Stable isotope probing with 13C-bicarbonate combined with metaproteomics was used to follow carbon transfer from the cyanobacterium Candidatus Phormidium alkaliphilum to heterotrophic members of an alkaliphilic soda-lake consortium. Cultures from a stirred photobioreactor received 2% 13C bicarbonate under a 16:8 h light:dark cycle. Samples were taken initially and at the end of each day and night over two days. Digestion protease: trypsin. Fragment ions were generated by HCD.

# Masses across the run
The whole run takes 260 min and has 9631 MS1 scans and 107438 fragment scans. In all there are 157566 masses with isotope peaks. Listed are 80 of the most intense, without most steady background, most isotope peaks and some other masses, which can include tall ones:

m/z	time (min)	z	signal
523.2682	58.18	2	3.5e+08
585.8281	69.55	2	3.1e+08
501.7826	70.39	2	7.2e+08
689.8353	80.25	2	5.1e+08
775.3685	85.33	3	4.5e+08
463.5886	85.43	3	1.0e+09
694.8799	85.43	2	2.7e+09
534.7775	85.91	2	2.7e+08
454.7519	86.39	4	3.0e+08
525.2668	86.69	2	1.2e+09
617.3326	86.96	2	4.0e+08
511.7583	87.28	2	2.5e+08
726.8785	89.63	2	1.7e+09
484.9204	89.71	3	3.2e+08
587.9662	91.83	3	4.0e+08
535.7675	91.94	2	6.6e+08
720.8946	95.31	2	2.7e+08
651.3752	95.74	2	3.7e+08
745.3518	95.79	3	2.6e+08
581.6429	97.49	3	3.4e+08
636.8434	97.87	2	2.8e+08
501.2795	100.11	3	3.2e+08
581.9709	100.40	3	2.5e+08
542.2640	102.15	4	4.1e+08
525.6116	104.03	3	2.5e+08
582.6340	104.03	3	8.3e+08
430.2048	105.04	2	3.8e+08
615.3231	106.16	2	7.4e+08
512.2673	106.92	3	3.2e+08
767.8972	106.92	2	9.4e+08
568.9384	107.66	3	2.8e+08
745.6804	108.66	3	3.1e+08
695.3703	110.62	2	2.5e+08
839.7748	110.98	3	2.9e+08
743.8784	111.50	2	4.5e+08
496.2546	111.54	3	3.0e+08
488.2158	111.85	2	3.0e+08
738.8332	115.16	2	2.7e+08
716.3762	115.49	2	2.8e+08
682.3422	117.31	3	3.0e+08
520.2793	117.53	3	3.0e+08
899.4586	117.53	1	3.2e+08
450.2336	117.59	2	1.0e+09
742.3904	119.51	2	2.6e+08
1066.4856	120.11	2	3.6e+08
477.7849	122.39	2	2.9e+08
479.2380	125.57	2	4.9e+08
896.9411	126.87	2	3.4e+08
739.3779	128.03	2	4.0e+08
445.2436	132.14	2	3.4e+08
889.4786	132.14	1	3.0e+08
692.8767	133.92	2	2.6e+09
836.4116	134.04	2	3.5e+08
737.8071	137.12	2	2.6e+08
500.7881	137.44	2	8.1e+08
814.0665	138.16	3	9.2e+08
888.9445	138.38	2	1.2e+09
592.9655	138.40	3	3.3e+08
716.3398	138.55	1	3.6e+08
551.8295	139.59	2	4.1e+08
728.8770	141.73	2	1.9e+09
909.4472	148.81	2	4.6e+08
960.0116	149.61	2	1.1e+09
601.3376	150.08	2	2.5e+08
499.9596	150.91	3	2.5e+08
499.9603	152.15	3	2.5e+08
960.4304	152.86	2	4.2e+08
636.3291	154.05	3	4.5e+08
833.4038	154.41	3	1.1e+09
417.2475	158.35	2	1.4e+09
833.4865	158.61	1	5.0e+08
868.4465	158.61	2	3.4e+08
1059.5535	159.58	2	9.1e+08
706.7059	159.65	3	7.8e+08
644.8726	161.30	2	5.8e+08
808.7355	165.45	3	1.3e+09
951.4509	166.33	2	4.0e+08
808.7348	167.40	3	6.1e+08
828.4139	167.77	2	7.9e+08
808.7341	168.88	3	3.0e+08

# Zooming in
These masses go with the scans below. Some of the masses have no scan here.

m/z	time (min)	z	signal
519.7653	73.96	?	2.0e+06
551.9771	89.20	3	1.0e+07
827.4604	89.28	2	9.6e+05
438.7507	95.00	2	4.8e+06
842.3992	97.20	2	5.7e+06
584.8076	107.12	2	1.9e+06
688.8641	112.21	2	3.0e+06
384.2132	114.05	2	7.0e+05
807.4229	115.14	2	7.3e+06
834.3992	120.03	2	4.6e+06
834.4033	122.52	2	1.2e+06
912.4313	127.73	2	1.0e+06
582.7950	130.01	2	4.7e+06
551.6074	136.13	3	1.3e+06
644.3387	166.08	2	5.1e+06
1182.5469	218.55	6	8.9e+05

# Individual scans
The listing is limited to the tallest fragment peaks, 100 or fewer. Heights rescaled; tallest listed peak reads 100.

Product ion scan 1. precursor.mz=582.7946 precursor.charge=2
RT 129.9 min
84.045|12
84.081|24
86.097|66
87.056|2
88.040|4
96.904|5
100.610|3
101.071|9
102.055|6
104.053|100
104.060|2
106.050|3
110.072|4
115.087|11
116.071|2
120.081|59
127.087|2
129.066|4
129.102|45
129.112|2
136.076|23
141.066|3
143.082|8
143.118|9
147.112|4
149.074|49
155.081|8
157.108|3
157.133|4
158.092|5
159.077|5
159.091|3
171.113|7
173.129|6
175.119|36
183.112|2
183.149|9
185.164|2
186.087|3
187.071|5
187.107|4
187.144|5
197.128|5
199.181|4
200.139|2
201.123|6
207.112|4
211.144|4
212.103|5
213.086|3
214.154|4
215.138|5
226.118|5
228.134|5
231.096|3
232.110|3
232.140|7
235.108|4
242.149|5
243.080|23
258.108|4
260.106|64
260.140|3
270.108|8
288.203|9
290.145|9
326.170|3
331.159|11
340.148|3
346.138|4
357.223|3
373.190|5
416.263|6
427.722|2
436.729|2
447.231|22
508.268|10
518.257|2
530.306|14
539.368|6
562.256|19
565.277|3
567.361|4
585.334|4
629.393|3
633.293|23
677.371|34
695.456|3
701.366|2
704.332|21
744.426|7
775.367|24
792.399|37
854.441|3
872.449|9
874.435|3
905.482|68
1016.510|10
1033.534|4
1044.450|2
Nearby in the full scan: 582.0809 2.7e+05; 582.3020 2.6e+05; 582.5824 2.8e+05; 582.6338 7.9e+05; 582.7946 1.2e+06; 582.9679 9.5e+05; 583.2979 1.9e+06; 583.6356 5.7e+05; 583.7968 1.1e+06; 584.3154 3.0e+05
Peak identities: 84.045 (Q-NH3 immonium) | 86.097 (L/I immonium) | 87.056 (N immonium) | 88.040 (D immonium) | 101.071 (Q immonium) | 104.053 (M immonium) | 120.081 (F immonium) | 129.112 (R immonium) | 157.108 (y1-H2O+) | 158.092 (y1-NH3+) | 175.119 (y1+) | 214.154 (QL-CO internal) | 232.110 (a2+) | 242.149 (QL internal) | 243.080 (b2-NH3+) | 260.106 (b2+) | 288.203 (y2+) | 373.190 (b3+) | 416.263 (y3+) | 508.268 (y8-H2O++) | 530.306 (y4+) | 677.371 (y5+) | 775.367 (y6-NH3+) | 792.399 (y6+) | 905.482 (y7+) | 1016.510 (y8-NH3+) | 1033.534 (y8+)
Proposed peptide: MQLDFNQLR [0.99]
Likely co-fragmented peptide: MKTPLTEAVAAADSQGR [z=3] - 232.140 (y2+) | 260.140 (b2+) | 447.231 (y4+) | 562.256 (y5+) | 633.293 (y6+) | 704.332 (y7+) | 872.449 (b8+) | 874.435 (y9+)

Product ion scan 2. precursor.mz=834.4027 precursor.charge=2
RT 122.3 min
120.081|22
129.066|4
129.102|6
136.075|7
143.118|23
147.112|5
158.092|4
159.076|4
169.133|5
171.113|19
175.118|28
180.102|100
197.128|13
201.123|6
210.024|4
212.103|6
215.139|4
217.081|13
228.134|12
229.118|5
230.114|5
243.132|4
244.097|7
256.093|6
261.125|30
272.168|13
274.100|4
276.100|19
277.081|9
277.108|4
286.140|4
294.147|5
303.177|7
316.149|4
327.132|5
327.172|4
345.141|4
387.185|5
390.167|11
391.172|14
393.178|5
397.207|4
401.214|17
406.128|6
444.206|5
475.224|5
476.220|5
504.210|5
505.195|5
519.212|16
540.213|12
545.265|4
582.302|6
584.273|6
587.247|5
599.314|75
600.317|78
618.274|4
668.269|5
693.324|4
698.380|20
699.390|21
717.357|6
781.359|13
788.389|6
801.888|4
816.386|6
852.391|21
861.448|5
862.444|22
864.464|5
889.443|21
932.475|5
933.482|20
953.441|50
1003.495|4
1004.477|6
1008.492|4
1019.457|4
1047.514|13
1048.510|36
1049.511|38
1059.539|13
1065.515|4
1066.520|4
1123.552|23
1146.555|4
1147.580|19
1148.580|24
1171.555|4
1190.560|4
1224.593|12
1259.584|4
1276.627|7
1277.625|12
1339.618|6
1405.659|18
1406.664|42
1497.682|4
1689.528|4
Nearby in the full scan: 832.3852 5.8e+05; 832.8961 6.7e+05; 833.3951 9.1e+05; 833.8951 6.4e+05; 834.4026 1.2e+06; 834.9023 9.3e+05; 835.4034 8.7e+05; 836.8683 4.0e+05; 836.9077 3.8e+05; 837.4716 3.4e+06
Peak identities: 129.102 (y1-H2O+) | 143.118 (a2+) | 147.112 (y1+) | 171.113 (b2+) | 212.103 (AGT-H2O internal) | 228.134 (b3+) | 230.114 (AGT internal) | 256.093 (GTD-H2O internal) | 261.125 (y2-NH3+) | 274.100 (GTD internal) | 345.141 (AGTD internal) | 387.185 (DTGI internal) | 393.178 (y3+) | 444.206 (b5+) | 504.210 (LQM[+15.9949]D internal) | 540.213 (y4+) | 584.273 (b7-H2O+) | 668.269 (y5+) | 717.357 (y6-CH4SO+) | 781.359 (y6+) | 788.389 (y7-CH4SO+) | 852.391 (y7+) | 889.443 (y8-CH4SO+) | 953.441 (y8+) | 1048.510 (y9-H2O+) | 1049.511 (y9-NH3+) | 1066.520 (y9+) | 1123.552 (y10+) | 1224.593 (y11+) | 1339.618 (y12+) | 1497.682 (y14+)
Proposed peptide: VAGTDTGITALQM[+15.9949]DMK [0.55] / VAGTDTGITALQMDM[+15.9949]K [0.40]
Localization is not certain.

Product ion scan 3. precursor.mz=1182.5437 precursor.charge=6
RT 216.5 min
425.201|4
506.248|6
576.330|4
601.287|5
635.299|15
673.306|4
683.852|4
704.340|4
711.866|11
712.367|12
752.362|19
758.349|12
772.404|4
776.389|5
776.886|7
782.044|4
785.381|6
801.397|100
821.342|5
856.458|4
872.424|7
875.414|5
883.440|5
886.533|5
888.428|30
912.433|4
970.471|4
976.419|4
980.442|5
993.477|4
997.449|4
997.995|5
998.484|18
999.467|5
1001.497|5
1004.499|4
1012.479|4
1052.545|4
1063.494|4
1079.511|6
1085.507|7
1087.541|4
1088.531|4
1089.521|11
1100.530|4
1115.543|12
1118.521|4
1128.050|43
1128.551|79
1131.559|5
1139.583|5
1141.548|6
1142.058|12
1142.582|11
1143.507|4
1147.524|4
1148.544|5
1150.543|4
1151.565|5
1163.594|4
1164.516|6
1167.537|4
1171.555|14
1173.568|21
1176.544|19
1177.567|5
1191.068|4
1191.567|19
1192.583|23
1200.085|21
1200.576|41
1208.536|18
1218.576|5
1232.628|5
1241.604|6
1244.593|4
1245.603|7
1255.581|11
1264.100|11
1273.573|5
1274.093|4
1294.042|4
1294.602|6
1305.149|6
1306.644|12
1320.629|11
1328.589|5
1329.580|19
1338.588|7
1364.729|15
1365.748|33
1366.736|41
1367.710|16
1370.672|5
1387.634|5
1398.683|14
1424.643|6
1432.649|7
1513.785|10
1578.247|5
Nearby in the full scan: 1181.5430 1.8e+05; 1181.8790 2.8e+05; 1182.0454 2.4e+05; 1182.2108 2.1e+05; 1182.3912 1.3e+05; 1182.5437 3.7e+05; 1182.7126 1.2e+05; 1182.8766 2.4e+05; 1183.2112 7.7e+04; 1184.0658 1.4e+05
Peak identities: -
Proposed peptide: unknown

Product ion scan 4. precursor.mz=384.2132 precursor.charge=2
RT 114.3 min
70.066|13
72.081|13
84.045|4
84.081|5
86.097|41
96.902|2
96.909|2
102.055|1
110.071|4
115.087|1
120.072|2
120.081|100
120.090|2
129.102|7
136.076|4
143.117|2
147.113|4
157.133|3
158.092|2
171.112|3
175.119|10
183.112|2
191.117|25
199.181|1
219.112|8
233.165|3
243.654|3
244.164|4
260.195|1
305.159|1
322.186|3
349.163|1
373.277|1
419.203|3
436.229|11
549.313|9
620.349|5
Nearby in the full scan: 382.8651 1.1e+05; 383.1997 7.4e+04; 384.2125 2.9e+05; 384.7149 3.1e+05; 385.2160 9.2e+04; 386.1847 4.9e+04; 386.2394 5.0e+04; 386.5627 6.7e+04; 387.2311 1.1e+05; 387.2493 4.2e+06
Peak identities: -
Proposed peptide: unidentified

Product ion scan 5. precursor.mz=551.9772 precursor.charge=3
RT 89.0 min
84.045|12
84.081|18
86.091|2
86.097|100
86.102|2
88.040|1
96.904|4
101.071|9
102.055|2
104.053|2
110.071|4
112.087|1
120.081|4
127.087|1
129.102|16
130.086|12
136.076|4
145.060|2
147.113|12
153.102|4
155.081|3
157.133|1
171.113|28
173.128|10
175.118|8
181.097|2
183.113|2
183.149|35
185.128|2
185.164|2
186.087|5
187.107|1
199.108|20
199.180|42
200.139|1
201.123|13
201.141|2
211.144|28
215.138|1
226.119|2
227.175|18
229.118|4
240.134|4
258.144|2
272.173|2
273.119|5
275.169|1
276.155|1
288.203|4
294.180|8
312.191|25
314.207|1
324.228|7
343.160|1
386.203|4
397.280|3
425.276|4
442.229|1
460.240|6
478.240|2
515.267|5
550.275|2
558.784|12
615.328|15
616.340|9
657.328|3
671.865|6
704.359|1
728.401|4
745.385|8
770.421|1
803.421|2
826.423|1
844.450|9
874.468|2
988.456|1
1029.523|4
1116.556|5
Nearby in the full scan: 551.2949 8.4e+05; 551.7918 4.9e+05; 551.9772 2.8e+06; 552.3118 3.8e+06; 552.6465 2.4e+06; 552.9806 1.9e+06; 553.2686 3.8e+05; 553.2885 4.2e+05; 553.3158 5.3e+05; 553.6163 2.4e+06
Peak identities: 84.045 (E-H2O immonium) | 84.081 (K-NH3 immonium) | 86.097 (L/I immonium) | 101.071 (Q immonium) | 102.055 (E immonium) | 112.087 (R-NH3 immonium) | 129.102 (y1-H2O+) | 130.086 (y1-NH3+) | 145.060 (SG internal) | 147.113 (y1+) | 171.113 (a2+) | 173.128 (IS-CO internal) | 181.097 (b2-H2O+) | 183.113 (IS-H2O internal) | 183.149 (PL-CO internal) | 186.087 (GQ internal) | 199.108 (b2+) | 199.180 (LI-CO internal) | 201.123 (IS internal) | 211.144 (PL internal) | 227.175 (LI internal) | 229.118 (VE internal) | 258.144 (y2-H2O+) | 273.119 (SGQ internal) | 276.155 (y2+) | 294.180 (b3-H2O+) | 312.191 (b3+) | 314.207 (IIS internal) | 324.228 (PLI internal) | 386.203 (ISGQ internal) | 397.280 (a4+) | 425.276 (b4+) | 442.229 (y4-H2O+) | 460.240 (y4+) | 478.240 (y8-NH3++) | 515.267 (y9++) | 550.275 (y10-NH3++) | 558.784 (y10++) | 615.328 (y11++) | 616.340 (y5+) | 671.865 (y12++) | 728.401 (y13++) | 745.385 (y6+) | 844.450 (y7+) | 1029.523 (y9+) | 1116.556 (y10+)
Proposed peptide: TPLIISGQVERPSEK [0.99]

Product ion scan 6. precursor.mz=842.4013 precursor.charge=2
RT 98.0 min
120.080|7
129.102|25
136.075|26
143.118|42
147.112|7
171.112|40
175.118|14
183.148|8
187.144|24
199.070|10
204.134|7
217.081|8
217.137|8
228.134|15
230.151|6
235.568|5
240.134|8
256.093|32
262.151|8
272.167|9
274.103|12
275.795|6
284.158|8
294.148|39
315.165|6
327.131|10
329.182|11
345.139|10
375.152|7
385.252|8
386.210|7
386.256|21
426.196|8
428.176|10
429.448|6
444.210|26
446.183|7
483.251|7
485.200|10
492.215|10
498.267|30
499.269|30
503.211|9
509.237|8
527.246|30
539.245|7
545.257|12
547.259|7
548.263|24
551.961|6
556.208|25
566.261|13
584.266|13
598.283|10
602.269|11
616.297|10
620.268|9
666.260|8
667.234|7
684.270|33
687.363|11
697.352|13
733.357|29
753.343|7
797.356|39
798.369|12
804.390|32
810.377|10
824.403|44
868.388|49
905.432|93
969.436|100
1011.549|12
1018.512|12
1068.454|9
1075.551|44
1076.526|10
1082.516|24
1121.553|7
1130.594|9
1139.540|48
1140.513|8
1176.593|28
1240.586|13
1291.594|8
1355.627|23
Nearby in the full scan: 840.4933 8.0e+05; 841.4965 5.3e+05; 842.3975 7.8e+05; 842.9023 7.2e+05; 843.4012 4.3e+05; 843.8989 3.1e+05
Peak identities: 129.102 (y1-H2O+) | 143.118 (a2+) | 147.112 (y1+) | 171.112 (b2+) | 199.070 (TD-H2O internal) | 217.081 (TD internal) | 228.134 (b3+) | 230.151 (y2-CH4SO+) | 256.093 (GTD-H2O internal) | 274.103 (GTD internal) | 294.148 (y2+) | 329.182 (b4+) | 345.139 (AGTD internal) | 375.152 (GTDT internal) | 426.196 (b5-H2O+) | 444.210 (b5+) | 492.215 (y4-CH4SO+) | 527.246 (b6-H2O+) | 545.257 (b6+) | 556.208 (y4+) | 584.266 (b7-H2O+) | 602.269 (b7+) | 620.268 (y5-CH4SO+) | 666.260 (y5-H2O+) | 667.234 (y5-NH3+) | 684.270 (y5+) | 697.352 (b8-H2O+) | 733.357 (y6-CH4SO+) | 797.356 (y6+) | 804.390 (y7-CH4SO+) | 868.388 (y7+) | 905.432 (y8-CH4SO+) | 969.436 (y8+) | 1082.516 (y9+) | 1121.553 (y10-H2O+) | 1139.540 (y10+) | 1176.593 (y11-CH4SO+) | 1240.586 (y11+) | 1355.627 (y12+)
Proposed peptide: VAGTDTGITALQM[+15.9949]DM[+15.9949]K [0.99]

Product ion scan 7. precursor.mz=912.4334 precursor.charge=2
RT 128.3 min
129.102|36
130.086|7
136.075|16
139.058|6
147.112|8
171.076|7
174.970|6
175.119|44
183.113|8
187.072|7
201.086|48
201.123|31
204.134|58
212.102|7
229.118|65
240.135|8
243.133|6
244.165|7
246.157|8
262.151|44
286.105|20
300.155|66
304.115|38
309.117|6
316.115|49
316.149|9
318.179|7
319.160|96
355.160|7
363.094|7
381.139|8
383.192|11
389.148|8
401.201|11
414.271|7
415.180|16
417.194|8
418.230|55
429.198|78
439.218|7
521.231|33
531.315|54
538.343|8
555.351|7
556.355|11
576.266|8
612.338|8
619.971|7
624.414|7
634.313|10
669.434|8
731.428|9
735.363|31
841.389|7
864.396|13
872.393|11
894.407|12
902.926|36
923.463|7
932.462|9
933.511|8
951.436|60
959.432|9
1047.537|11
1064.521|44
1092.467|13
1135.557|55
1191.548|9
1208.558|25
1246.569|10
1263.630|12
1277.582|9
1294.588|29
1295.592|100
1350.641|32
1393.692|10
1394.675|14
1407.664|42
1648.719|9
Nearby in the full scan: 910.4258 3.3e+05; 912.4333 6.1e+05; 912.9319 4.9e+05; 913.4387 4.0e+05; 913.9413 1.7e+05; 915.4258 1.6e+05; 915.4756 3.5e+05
Peak identities: 171.076 (b2-H2O+) | 175.119 (y1+) | 262.151 (y2+) | 286.105 (b3-H2O+) | 304.115 (b3+) | 401.201 (ALSE internal) | 417.194 (b4+) | 521.231 (y5+) | 634.313 (y6+) | 735.363 (y7+) | 864.396 (y8+) | 951.436 (y9+) | 1064.521 (y10+) | 1135.557 (y11+) | 1263.630 (y12+) | 1350.641 (y13+) | 1407.664 (y14+)
Proposed peptide: STDLGSQALSETLSGDSR [0.99]

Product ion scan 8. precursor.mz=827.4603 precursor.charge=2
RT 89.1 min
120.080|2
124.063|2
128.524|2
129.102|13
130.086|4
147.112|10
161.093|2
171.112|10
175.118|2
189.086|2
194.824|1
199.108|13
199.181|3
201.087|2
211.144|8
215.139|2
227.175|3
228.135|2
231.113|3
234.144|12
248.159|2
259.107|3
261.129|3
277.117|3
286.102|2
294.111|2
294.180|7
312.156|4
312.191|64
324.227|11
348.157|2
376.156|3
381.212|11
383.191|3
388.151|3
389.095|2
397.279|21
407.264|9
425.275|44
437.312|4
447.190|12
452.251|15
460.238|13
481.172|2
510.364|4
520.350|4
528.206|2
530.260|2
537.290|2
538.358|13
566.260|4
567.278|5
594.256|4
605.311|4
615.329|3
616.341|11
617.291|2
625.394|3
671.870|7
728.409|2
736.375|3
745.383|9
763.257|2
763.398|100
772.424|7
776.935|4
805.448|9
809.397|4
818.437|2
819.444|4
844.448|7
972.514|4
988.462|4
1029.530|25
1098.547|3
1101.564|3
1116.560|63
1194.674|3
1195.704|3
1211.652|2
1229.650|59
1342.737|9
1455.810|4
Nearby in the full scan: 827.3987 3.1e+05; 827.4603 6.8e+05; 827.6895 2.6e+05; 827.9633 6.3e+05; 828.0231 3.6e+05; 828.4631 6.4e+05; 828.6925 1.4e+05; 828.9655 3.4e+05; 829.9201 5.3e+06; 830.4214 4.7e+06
Same neutral mass as scan 5, at another charge and at about the same time. The peaks in common include that scan's y5+, y6+, y7+, y9+, y10+, y11++, y12++ and y13++.
Peak identities: 129.102 (y1-H2O+) | 130.086 (y1-NH3+) | 147.112 (y1+) | 171.112 (a2+) | 199.108 (b2+) | 199.181 (LI-CO internal) | 211.144 (PL internal) | 227.175 (LI internal) | 228.135 (QV internal) | 294.180 (b3-H2O+) | 312.191 (b3+) | 324.227 (PLI internal) | 397.279 (a4+) | 407.264 (b4-H2O+) | 425.275 (b4+) | 437.312 (PLII internal) | 460.238 (y4+) | 510.364 (a5+) | 520.350 (b5-H2O+) | 538.358 (b5+) | 615.329 (y11++) | 616.341 (y5+) | 625.394 (b6+) | 671.870 (y12++) | 728.409 (y13++) | 745.383 (y6+) | 776.935 (y14++) | 844.448 (y7+) | 972.514 (y8+) | 1029.530 (y9+) | 1098.547 (y10-H2O+) | 1116.560 (y10+) | 1194.674 (b11+) | 1229.650 (y11+) | 1342.737 (y12+) | 1455.810 (y13+)
Proposed peptide: TPLIISGQVERPSEK [0.98]

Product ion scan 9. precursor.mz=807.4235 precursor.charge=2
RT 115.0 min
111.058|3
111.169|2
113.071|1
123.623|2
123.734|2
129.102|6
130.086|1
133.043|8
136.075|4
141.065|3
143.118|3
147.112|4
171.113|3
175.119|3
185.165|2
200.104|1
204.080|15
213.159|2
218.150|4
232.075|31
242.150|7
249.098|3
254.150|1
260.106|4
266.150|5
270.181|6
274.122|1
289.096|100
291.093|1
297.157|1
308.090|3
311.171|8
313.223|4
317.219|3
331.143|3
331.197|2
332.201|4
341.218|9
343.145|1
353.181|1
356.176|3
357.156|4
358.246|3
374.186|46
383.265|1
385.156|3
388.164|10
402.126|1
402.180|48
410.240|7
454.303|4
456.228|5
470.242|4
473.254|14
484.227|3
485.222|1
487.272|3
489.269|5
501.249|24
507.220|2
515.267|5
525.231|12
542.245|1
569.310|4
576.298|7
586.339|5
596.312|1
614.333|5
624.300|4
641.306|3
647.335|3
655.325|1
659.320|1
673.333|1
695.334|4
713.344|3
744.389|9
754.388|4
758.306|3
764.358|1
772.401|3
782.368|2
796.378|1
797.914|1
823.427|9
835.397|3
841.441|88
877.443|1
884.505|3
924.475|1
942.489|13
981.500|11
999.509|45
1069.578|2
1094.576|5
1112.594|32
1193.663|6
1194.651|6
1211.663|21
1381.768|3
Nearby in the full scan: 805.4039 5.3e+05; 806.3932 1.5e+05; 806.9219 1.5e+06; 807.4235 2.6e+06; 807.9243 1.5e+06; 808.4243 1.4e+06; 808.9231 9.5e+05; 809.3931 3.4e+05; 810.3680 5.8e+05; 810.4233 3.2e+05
Peak identities: 129.102 (y1-H2O+) | 130.086 (y1-NH3+) | 133.043 (a1+) | 143.118 (GI-CO internal) | 147.112 (y1+) | 171.113 (GI internal) | 185.165 (IV-CO internal) | 204.080 (a2+) | 213.159 (IV internal) | 218.150 (y2+) | 232.075 (b2+) | 242.150 (AGI internal) | 266.150 (PPA internal) | 270.181 (GIV internal) | 289.096 (b3+) | 317.219 (y3+) | 341.218 (AGIV internal) | 353.181 (GTPP internal) | 374.186 (a4+) | 383.265 (GIVL internal) | 402.180 (b4+) | 473.254 (a5+) | 489.269 (y5+) | 501.249 (b5+) | 525.231 (PPASGD internal) | 576.298 (y6+) | 586.339 (a6+) | 614.333 (b6+) | 647.335 (y7+) | 744.389 (y8+) | 754.388 (b8-H2O+) | 772.401 (b8+) | 797.914 (parent-H2O++) | 823.427 (y9-H2O+) | 841.441 (y9+) | 924.475 (y10-H2O+) | 942.489 (y10+) | 981.500 (y11-H2O+) | 999.509 (y11+) | 1094.576 (y12-H2O+) | 1112.594 (y12+) | 1193.663 (y13-H2O+) | 1211.663 (y13+) | 1381.768 (y15+)
Proposed peptide: C[+57.0215]AGIVLGTPPASGDVAK isolated at M+1 [0.99]

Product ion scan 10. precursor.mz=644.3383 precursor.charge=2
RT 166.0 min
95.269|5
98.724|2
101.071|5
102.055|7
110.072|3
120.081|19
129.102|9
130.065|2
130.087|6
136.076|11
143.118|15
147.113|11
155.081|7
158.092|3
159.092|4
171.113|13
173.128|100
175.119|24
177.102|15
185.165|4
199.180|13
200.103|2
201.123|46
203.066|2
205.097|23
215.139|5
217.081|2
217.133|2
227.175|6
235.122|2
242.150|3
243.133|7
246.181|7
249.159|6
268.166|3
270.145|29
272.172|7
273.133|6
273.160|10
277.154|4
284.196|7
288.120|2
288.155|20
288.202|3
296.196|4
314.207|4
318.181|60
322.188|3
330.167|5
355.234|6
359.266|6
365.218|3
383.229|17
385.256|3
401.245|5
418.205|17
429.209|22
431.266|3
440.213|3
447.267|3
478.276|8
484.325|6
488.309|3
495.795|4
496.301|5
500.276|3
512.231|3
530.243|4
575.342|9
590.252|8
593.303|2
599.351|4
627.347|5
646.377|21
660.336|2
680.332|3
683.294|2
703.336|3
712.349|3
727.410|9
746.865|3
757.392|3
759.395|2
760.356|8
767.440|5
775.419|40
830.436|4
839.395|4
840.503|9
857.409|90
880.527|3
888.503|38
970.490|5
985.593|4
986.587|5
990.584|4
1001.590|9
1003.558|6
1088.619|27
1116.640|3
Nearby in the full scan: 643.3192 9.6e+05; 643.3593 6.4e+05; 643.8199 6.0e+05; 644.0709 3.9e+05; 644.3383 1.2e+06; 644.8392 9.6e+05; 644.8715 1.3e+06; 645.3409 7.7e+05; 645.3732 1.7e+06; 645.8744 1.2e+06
Peak identities: 120.081 (F immonium) | 158.092 (y1-NH3+) | 175.119 (y1+) | 177.102 (a2+) | 205.097 (b2+) | 268.166 (LPG internal) | 318.181 (b3+) | 418.205 (y4+) | 429.209 (y9++) | 431.266 (b4+) | 440.213 (PGLGD internal) | 590.252 (y6+) | 703.336 (y7+) | 760.356 (y8+) | 839.395 (y9-H2O+) | 857.409 (y9+) | 970.490 (y10+)
Proposed peptide: GFILPGLGDAGDR [0.99]
Likely co-fragmented peptide: SLSLLEASELVK [z=2] - 147.113 (y1+) | 201.123 (b2+) | 246.181 (y2+) | 288.155 (b3+) | 359.266 (y3+) | 488.309 (y4+) | 575.342 (y5+) | 646.377 (y6+) | 775.419 (y7+) | 888.503 (y8+) | 1001.590 (y9+) | 1088.619 (y10+)

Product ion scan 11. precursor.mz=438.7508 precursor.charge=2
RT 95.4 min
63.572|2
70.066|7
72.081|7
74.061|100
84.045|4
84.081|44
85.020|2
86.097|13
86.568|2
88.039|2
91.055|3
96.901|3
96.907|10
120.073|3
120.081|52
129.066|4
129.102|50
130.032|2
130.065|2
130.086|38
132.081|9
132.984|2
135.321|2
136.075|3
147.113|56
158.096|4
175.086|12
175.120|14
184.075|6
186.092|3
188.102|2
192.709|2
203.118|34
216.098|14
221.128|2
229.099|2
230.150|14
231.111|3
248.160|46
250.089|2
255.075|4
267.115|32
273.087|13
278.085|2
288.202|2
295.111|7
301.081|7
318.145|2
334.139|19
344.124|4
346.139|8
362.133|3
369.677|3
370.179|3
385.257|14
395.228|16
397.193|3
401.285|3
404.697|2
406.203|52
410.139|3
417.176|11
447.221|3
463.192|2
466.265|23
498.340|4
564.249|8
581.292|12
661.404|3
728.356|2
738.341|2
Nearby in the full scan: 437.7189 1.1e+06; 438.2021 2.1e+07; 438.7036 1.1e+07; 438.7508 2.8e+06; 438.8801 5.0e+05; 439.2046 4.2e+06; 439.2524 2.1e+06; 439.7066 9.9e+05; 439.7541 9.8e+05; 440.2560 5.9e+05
Peak identities: 70.066 (P immonium) | 74.061 (a1+) | 86.097 (L/I immonium) | 136.075 (Y immonium) | 175.120 (y1+) | 188.102 (a2+) | 216.098 (b2+) | 288.202 (y2+) | 362.133 (b3-NH3+) | 385.257 (y3+) | 498.340 (y4+) | 661.404 (y5+)
Proposed peptide: TNYLPLR [0.65]
Likely co-fragmented peptide: M[+15.9949]FDAFTK [z=2] - 147.113 (y1+) | 248.160 (y2+) | 295.111 (b2+) | 395.228 (y3+) | 410.139 (b3+) | 466.265 (y4+) | 581.292 (y5+)

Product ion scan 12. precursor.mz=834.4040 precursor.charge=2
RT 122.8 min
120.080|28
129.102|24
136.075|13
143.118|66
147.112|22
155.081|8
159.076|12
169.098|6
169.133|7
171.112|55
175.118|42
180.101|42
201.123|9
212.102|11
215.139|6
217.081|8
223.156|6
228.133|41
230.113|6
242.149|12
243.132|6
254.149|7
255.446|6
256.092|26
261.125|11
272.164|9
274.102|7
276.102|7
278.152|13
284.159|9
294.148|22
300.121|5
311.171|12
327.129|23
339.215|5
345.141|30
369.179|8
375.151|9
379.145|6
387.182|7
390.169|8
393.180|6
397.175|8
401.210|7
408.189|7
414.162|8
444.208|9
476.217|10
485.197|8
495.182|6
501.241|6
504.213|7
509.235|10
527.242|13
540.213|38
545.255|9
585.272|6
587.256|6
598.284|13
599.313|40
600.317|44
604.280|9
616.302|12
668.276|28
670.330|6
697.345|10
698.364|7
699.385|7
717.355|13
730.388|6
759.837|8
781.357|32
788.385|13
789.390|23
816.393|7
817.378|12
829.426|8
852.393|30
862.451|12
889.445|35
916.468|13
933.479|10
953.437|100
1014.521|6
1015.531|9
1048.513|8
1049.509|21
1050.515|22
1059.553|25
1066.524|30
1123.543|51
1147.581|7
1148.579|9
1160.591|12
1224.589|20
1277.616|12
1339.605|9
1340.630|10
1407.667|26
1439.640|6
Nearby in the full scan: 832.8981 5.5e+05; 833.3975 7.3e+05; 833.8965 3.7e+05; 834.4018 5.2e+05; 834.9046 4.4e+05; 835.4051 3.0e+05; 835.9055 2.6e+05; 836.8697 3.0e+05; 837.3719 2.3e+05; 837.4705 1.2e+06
Compared with scan 6, the neutral mass is about 15.99 Da lighter. Shared peaks include that scan's b2+, b3+, b5+, b6+ and y1+. Shifted by that mass: scan 6's y2+ to 278.152, y4+ to 540.213, y5+ to 668.276, y6+ to 781.357, y7+ to 852.393.
Peak identities: 129.102 (y1-H2O+) | 143.118 (a2+) | 147.112 (y1+) | 159.076 (GT internal) | 171.112 (b2+) | 212.102 (AGT-H2O internal) | 215.139 (IT internal) | 217.081 (TD internal) | 228.133 (b3+) | 230.113 (AGT internal) | 242.149 (LQ internal) | 256.092 (GTD-H2O internal) | 261.125 (y2-NH3+) | 274.102 (GTD internal) | 276.102 (QM[+15.9949] internal) | 278.152 (y2+) | 311.171 (b4-H2O+) | 345.141 (AGTD internal) | 375.151 (GTDT internal) | 393.180 (y3+) | 444.208 (b5+) | 476.217 (y4-CH4SO+) | 504.213 (LQM[+15.9949]D internal) | 527.242 (b6-H2O+) | 540.213 (y4+) | 545.255 (b6+) | 604.280 (y11-NH3++) | 668.276 (y5+) | 697.345 (b8-H2O+) | 717.355 (y6-CH4SO+) | 781.357 (y6+) | 852.393 (y7+) | 889.445 (y8-CH4SO+) | 953.437 (y8+) | 1048.513 (y9-H2O+) | 1059.553 (y10-CH4SO+) | 1066.524 (y9+) | 1123.543 (y10+) | 1160.591 (y11-CH4SO+) | 1224.589 (y11+)
Proposed peptide: VAGTDTGITALQM[+15.9949]DMK [0.95] / VAGTDTGITALQMDM[+15.9949]K [0.05]
Localization is not certain.

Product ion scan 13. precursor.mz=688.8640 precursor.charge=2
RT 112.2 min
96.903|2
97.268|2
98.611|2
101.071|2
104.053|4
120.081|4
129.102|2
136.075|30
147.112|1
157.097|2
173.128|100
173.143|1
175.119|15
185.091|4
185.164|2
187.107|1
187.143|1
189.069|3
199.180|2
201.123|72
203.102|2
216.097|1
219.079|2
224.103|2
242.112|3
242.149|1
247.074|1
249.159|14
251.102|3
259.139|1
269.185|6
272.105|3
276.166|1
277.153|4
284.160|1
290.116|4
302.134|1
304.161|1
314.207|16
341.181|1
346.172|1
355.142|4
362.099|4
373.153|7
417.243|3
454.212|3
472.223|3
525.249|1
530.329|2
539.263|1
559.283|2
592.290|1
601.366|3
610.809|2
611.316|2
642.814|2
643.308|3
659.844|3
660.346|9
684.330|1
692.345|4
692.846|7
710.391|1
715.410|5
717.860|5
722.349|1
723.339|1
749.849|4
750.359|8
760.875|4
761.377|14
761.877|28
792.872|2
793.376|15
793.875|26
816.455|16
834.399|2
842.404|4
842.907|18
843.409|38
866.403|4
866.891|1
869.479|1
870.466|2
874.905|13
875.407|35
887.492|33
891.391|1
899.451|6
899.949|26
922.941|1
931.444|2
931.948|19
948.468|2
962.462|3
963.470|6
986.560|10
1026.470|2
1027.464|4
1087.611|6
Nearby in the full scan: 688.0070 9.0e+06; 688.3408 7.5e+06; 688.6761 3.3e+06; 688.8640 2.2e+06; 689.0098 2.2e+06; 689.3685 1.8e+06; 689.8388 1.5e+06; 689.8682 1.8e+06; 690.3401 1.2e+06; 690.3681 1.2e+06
Peak identities: 104.053 (M immonium) | 175.119 (y1+) | 189.069 (b2+) | 272.105 (b3-H2O+) | 290.116 (b3+) | 304.161 (y2+) | 373.153 (b4-H2O+) | 417.243 (y3+) | 472.223 (b5-H2O+) | 530.329 (y4+) | 601.366 (y5+) | 715.410 (y6+) | 816.455 (y7+) | 869.479 (y8-H2O+) | 870.466 (y8-NH3+) | 887.492 (y8+) | 986.560 (y9+) | 1087.611 (y10+)
Proposed peptide: MGTTVATNALLER [0.99]

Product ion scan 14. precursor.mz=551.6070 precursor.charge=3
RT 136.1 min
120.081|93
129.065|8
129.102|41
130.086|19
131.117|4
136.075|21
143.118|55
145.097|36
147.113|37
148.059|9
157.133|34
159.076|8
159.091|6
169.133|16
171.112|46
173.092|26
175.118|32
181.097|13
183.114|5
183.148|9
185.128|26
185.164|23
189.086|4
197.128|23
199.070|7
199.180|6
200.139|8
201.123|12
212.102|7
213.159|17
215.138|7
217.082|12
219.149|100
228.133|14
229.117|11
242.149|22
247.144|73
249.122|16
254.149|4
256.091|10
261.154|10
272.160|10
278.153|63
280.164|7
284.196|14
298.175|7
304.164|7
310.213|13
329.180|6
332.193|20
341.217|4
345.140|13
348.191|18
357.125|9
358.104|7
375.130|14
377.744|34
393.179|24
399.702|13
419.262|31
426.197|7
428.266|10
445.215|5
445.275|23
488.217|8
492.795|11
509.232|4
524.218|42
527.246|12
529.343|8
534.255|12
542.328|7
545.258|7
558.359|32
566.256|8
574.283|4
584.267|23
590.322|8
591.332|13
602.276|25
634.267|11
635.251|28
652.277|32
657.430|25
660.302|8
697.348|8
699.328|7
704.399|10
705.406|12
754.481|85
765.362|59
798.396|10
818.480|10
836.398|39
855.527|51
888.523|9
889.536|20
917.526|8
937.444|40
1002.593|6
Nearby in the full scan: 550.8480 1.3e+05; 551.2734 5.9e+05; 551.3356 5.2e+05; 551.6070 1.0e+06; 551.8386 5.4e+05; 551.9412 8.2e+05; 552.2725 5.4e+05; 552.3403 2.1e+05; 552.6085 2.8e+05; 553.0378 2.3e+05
Peak identities: 129.102 (y1-H2O+) | 130.086 (y1-NH3+) | 143.118 (a2+) | 147.113 (y1+) | 171.112 (b2+) | 200.139 (a3+) | 228.133 (b3+) | 254.149 (TGI-H2O internal) | 272.160 (TGI internal) | 278.153 (y2+) | 329.180 (b4+) | 345.140 (AGTD internal) | 375.130 (QMD internal) | 393.179 (y3+) | 426.197 (b5-H2O+) | 488.217 (LQMD internal) | 524.218 (y4+) | 527.246 (b6-H2O+) | 545.258 (b6+) | 574.283 (a7+) | 584.267 (b7-H2O+) | 602.276 (b7+) | 634.267 (y5-H2O+) | 635.251 (y5-NH3+) | 652.277 (y5+) | 697.348 (b8-H2O+) | 765.362 (y6+) | 798.396 (b9-H2O+) | 836.398 (y7+) | 937.444 (y8+)
Proposed peptide: VAGTDTGITALQMDMK isolated at M+1 [0.99]

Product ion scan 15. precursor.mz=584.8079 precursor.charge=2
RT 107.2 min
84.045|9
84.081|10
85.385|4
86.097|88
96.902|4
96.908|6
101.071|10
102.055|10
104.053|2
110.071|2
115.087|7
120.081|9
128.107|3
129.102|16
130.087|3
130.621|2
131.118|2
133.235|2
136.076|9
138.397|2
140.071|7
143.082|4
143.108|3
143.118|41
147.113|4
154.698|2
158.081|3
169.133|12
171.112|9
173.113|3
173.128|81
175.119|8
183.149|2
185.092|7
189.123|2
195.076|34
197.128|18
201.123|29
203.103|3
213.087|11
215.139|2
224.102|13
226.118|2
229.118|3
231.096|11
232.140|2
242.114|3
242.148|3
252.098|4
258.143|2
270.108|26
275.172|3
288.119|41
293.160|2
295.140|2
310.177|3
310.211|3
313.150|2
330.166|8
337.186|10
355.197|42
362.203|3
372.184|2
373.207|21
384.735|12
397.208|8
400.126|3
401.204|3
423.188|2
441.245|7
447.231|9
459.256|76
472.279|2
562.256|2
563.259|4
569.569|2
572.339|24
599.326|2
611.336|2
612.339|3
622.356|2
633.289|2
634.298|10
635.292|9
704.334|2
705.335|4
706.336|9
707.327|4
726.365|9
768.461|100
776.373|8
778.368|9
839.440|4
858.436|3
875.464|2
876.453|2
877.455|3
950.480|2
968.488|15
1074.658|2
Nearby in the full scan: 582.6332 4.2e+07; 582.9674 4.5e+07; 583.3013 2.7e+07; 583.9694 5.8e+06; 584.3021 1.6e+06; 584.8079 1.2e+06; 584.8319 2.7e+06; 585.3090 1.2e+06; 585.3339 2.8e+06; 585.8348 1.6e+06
Peak identities: 84.045 (E-H2O immonium) | 84.081 (K-NH3 immonium) | 86.097 (L/I immonium) | 102.055 (E immonium) | 129.102 (y1-H2O+) | 130.087 (y1-NH3+) | 136.076 (Y immonium) | 147.113 (y1+) | 173.128 (a2+) | 201.123 (b2+) | 310.177 (y2+) | 330.166 (b3+) | 397.208 (y3+) | 611.336 (y5+) | 726.365 (y6+) | 839.440 (y7+) | 950.480 (y8-H2O+) | 968.488 (y8+)
Proposed peptide: TVEIDTLSYK [0.99]
Likely co-fragmented peptide: ETGIPVLPSQK [z=2] - 231.096 (b2+) | 275.172 (y2+) | 288.119 (b3+) | 362.203 (y3+) | 401.204 (b4+) | 459.256 (y4+) | 572.339 (y5+) | 768.461 (y7+)

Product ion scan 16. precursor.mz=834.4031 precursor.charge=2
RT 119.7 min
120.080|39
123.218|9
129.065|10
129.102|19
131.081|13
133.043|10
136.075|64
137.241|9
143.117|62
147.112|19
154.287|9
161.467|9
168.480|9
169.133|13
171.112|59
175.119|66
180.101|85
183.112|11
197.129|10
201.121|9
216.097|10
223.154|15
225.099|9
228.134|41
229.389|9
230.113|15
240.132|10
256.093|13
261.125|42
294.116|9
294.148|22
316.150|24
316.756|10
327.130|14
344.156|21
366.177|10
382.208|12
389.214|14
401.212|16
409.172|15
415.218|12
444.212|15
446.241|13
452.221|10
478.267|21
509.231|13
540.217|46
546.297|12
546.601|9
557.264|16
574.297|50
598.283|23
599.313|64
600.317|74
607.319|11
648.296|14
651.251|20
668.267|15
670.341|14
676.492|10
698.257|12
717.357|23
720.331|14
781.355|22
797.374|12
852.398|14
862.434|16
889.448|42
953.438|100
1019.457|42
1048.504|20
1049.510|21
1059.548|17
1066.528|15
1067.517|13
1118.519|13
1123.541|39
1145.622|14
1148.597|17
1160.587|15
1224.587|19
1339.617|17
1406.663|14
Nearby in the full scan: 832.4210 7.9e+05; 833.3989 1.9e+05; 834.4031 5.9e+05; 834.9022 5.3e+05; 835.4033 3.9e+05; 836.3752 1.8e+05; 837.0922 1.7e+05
Same precursor as scan 12, but 3 min earlier. A modification may sit on another residue here, which would move the fragments between the two sites. Shared peaks include scan 12's y4+, y5+, y6+, y7+, y8+, y9+, y10+ and y11+.
Peak identities: 129.102 (y1-H2O+) | 143.117 (a2+) | 147.112 (y1+) | 171.112 (b2+) | 228.134 (b3+) | 230.113 (AGT internal) | 294.148 (y2+) | 409.172 (y3+) | 444.212 (b5+) | 540.217 (y4+) | 651.251 (y5-NH3+) | 668.267 (y5+) | 717.357 (y6-CH4SO+) | 781.355 (y6+) | 852.398 (y7+) | 953.438 (y8+) | 1048.504 (y9-H2O+) | 1049.510 (y9-NH3+) | 1059.548 (y10-CH4SO+) | 1066.528 (y9+) | 1123.541 (y10+) | 1160.587 (y11-CH4SO+) | 1224.587 (y11+) | 1339.617 (y12+)
Proposed peptide: VAGTDTGITALQMDM[+15.9949]K [0.99]

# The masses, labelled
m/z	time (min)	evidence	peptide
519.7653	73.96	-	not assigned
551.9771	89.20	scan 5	TPLIISGQVERPSEK
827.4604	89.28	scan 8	TPLIISGQVERPSEK
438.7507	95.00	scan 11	TNYLPLR (uncertain)
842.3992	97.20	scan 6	VAGTDTGITALQM[+15.9949]DM[+15.9949]K
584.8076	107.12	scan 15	TVEIDTLSYK
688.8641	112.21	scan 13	MGTTVATNALLER
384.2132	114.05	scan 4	not assigned
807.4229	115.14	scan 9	C[+57.0215]AGIVLGTPPASGDVAK isolated at M+1
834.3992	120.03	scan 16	VAGTDTGITALQMDM[+15.9949]K
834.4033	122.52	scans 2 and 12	VAGTDTGITALQM[+15.9949]DMK (site uncertain)
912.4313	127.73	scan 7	STDLGSQALSETLSGDSR
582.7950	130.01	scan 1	MQLDFNQLR
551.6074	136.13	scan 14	VAGTDTGITALQMDMK isolated at M+1
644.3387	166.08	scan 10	GFILPGLGDAGDR
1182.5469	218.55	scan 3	not assigned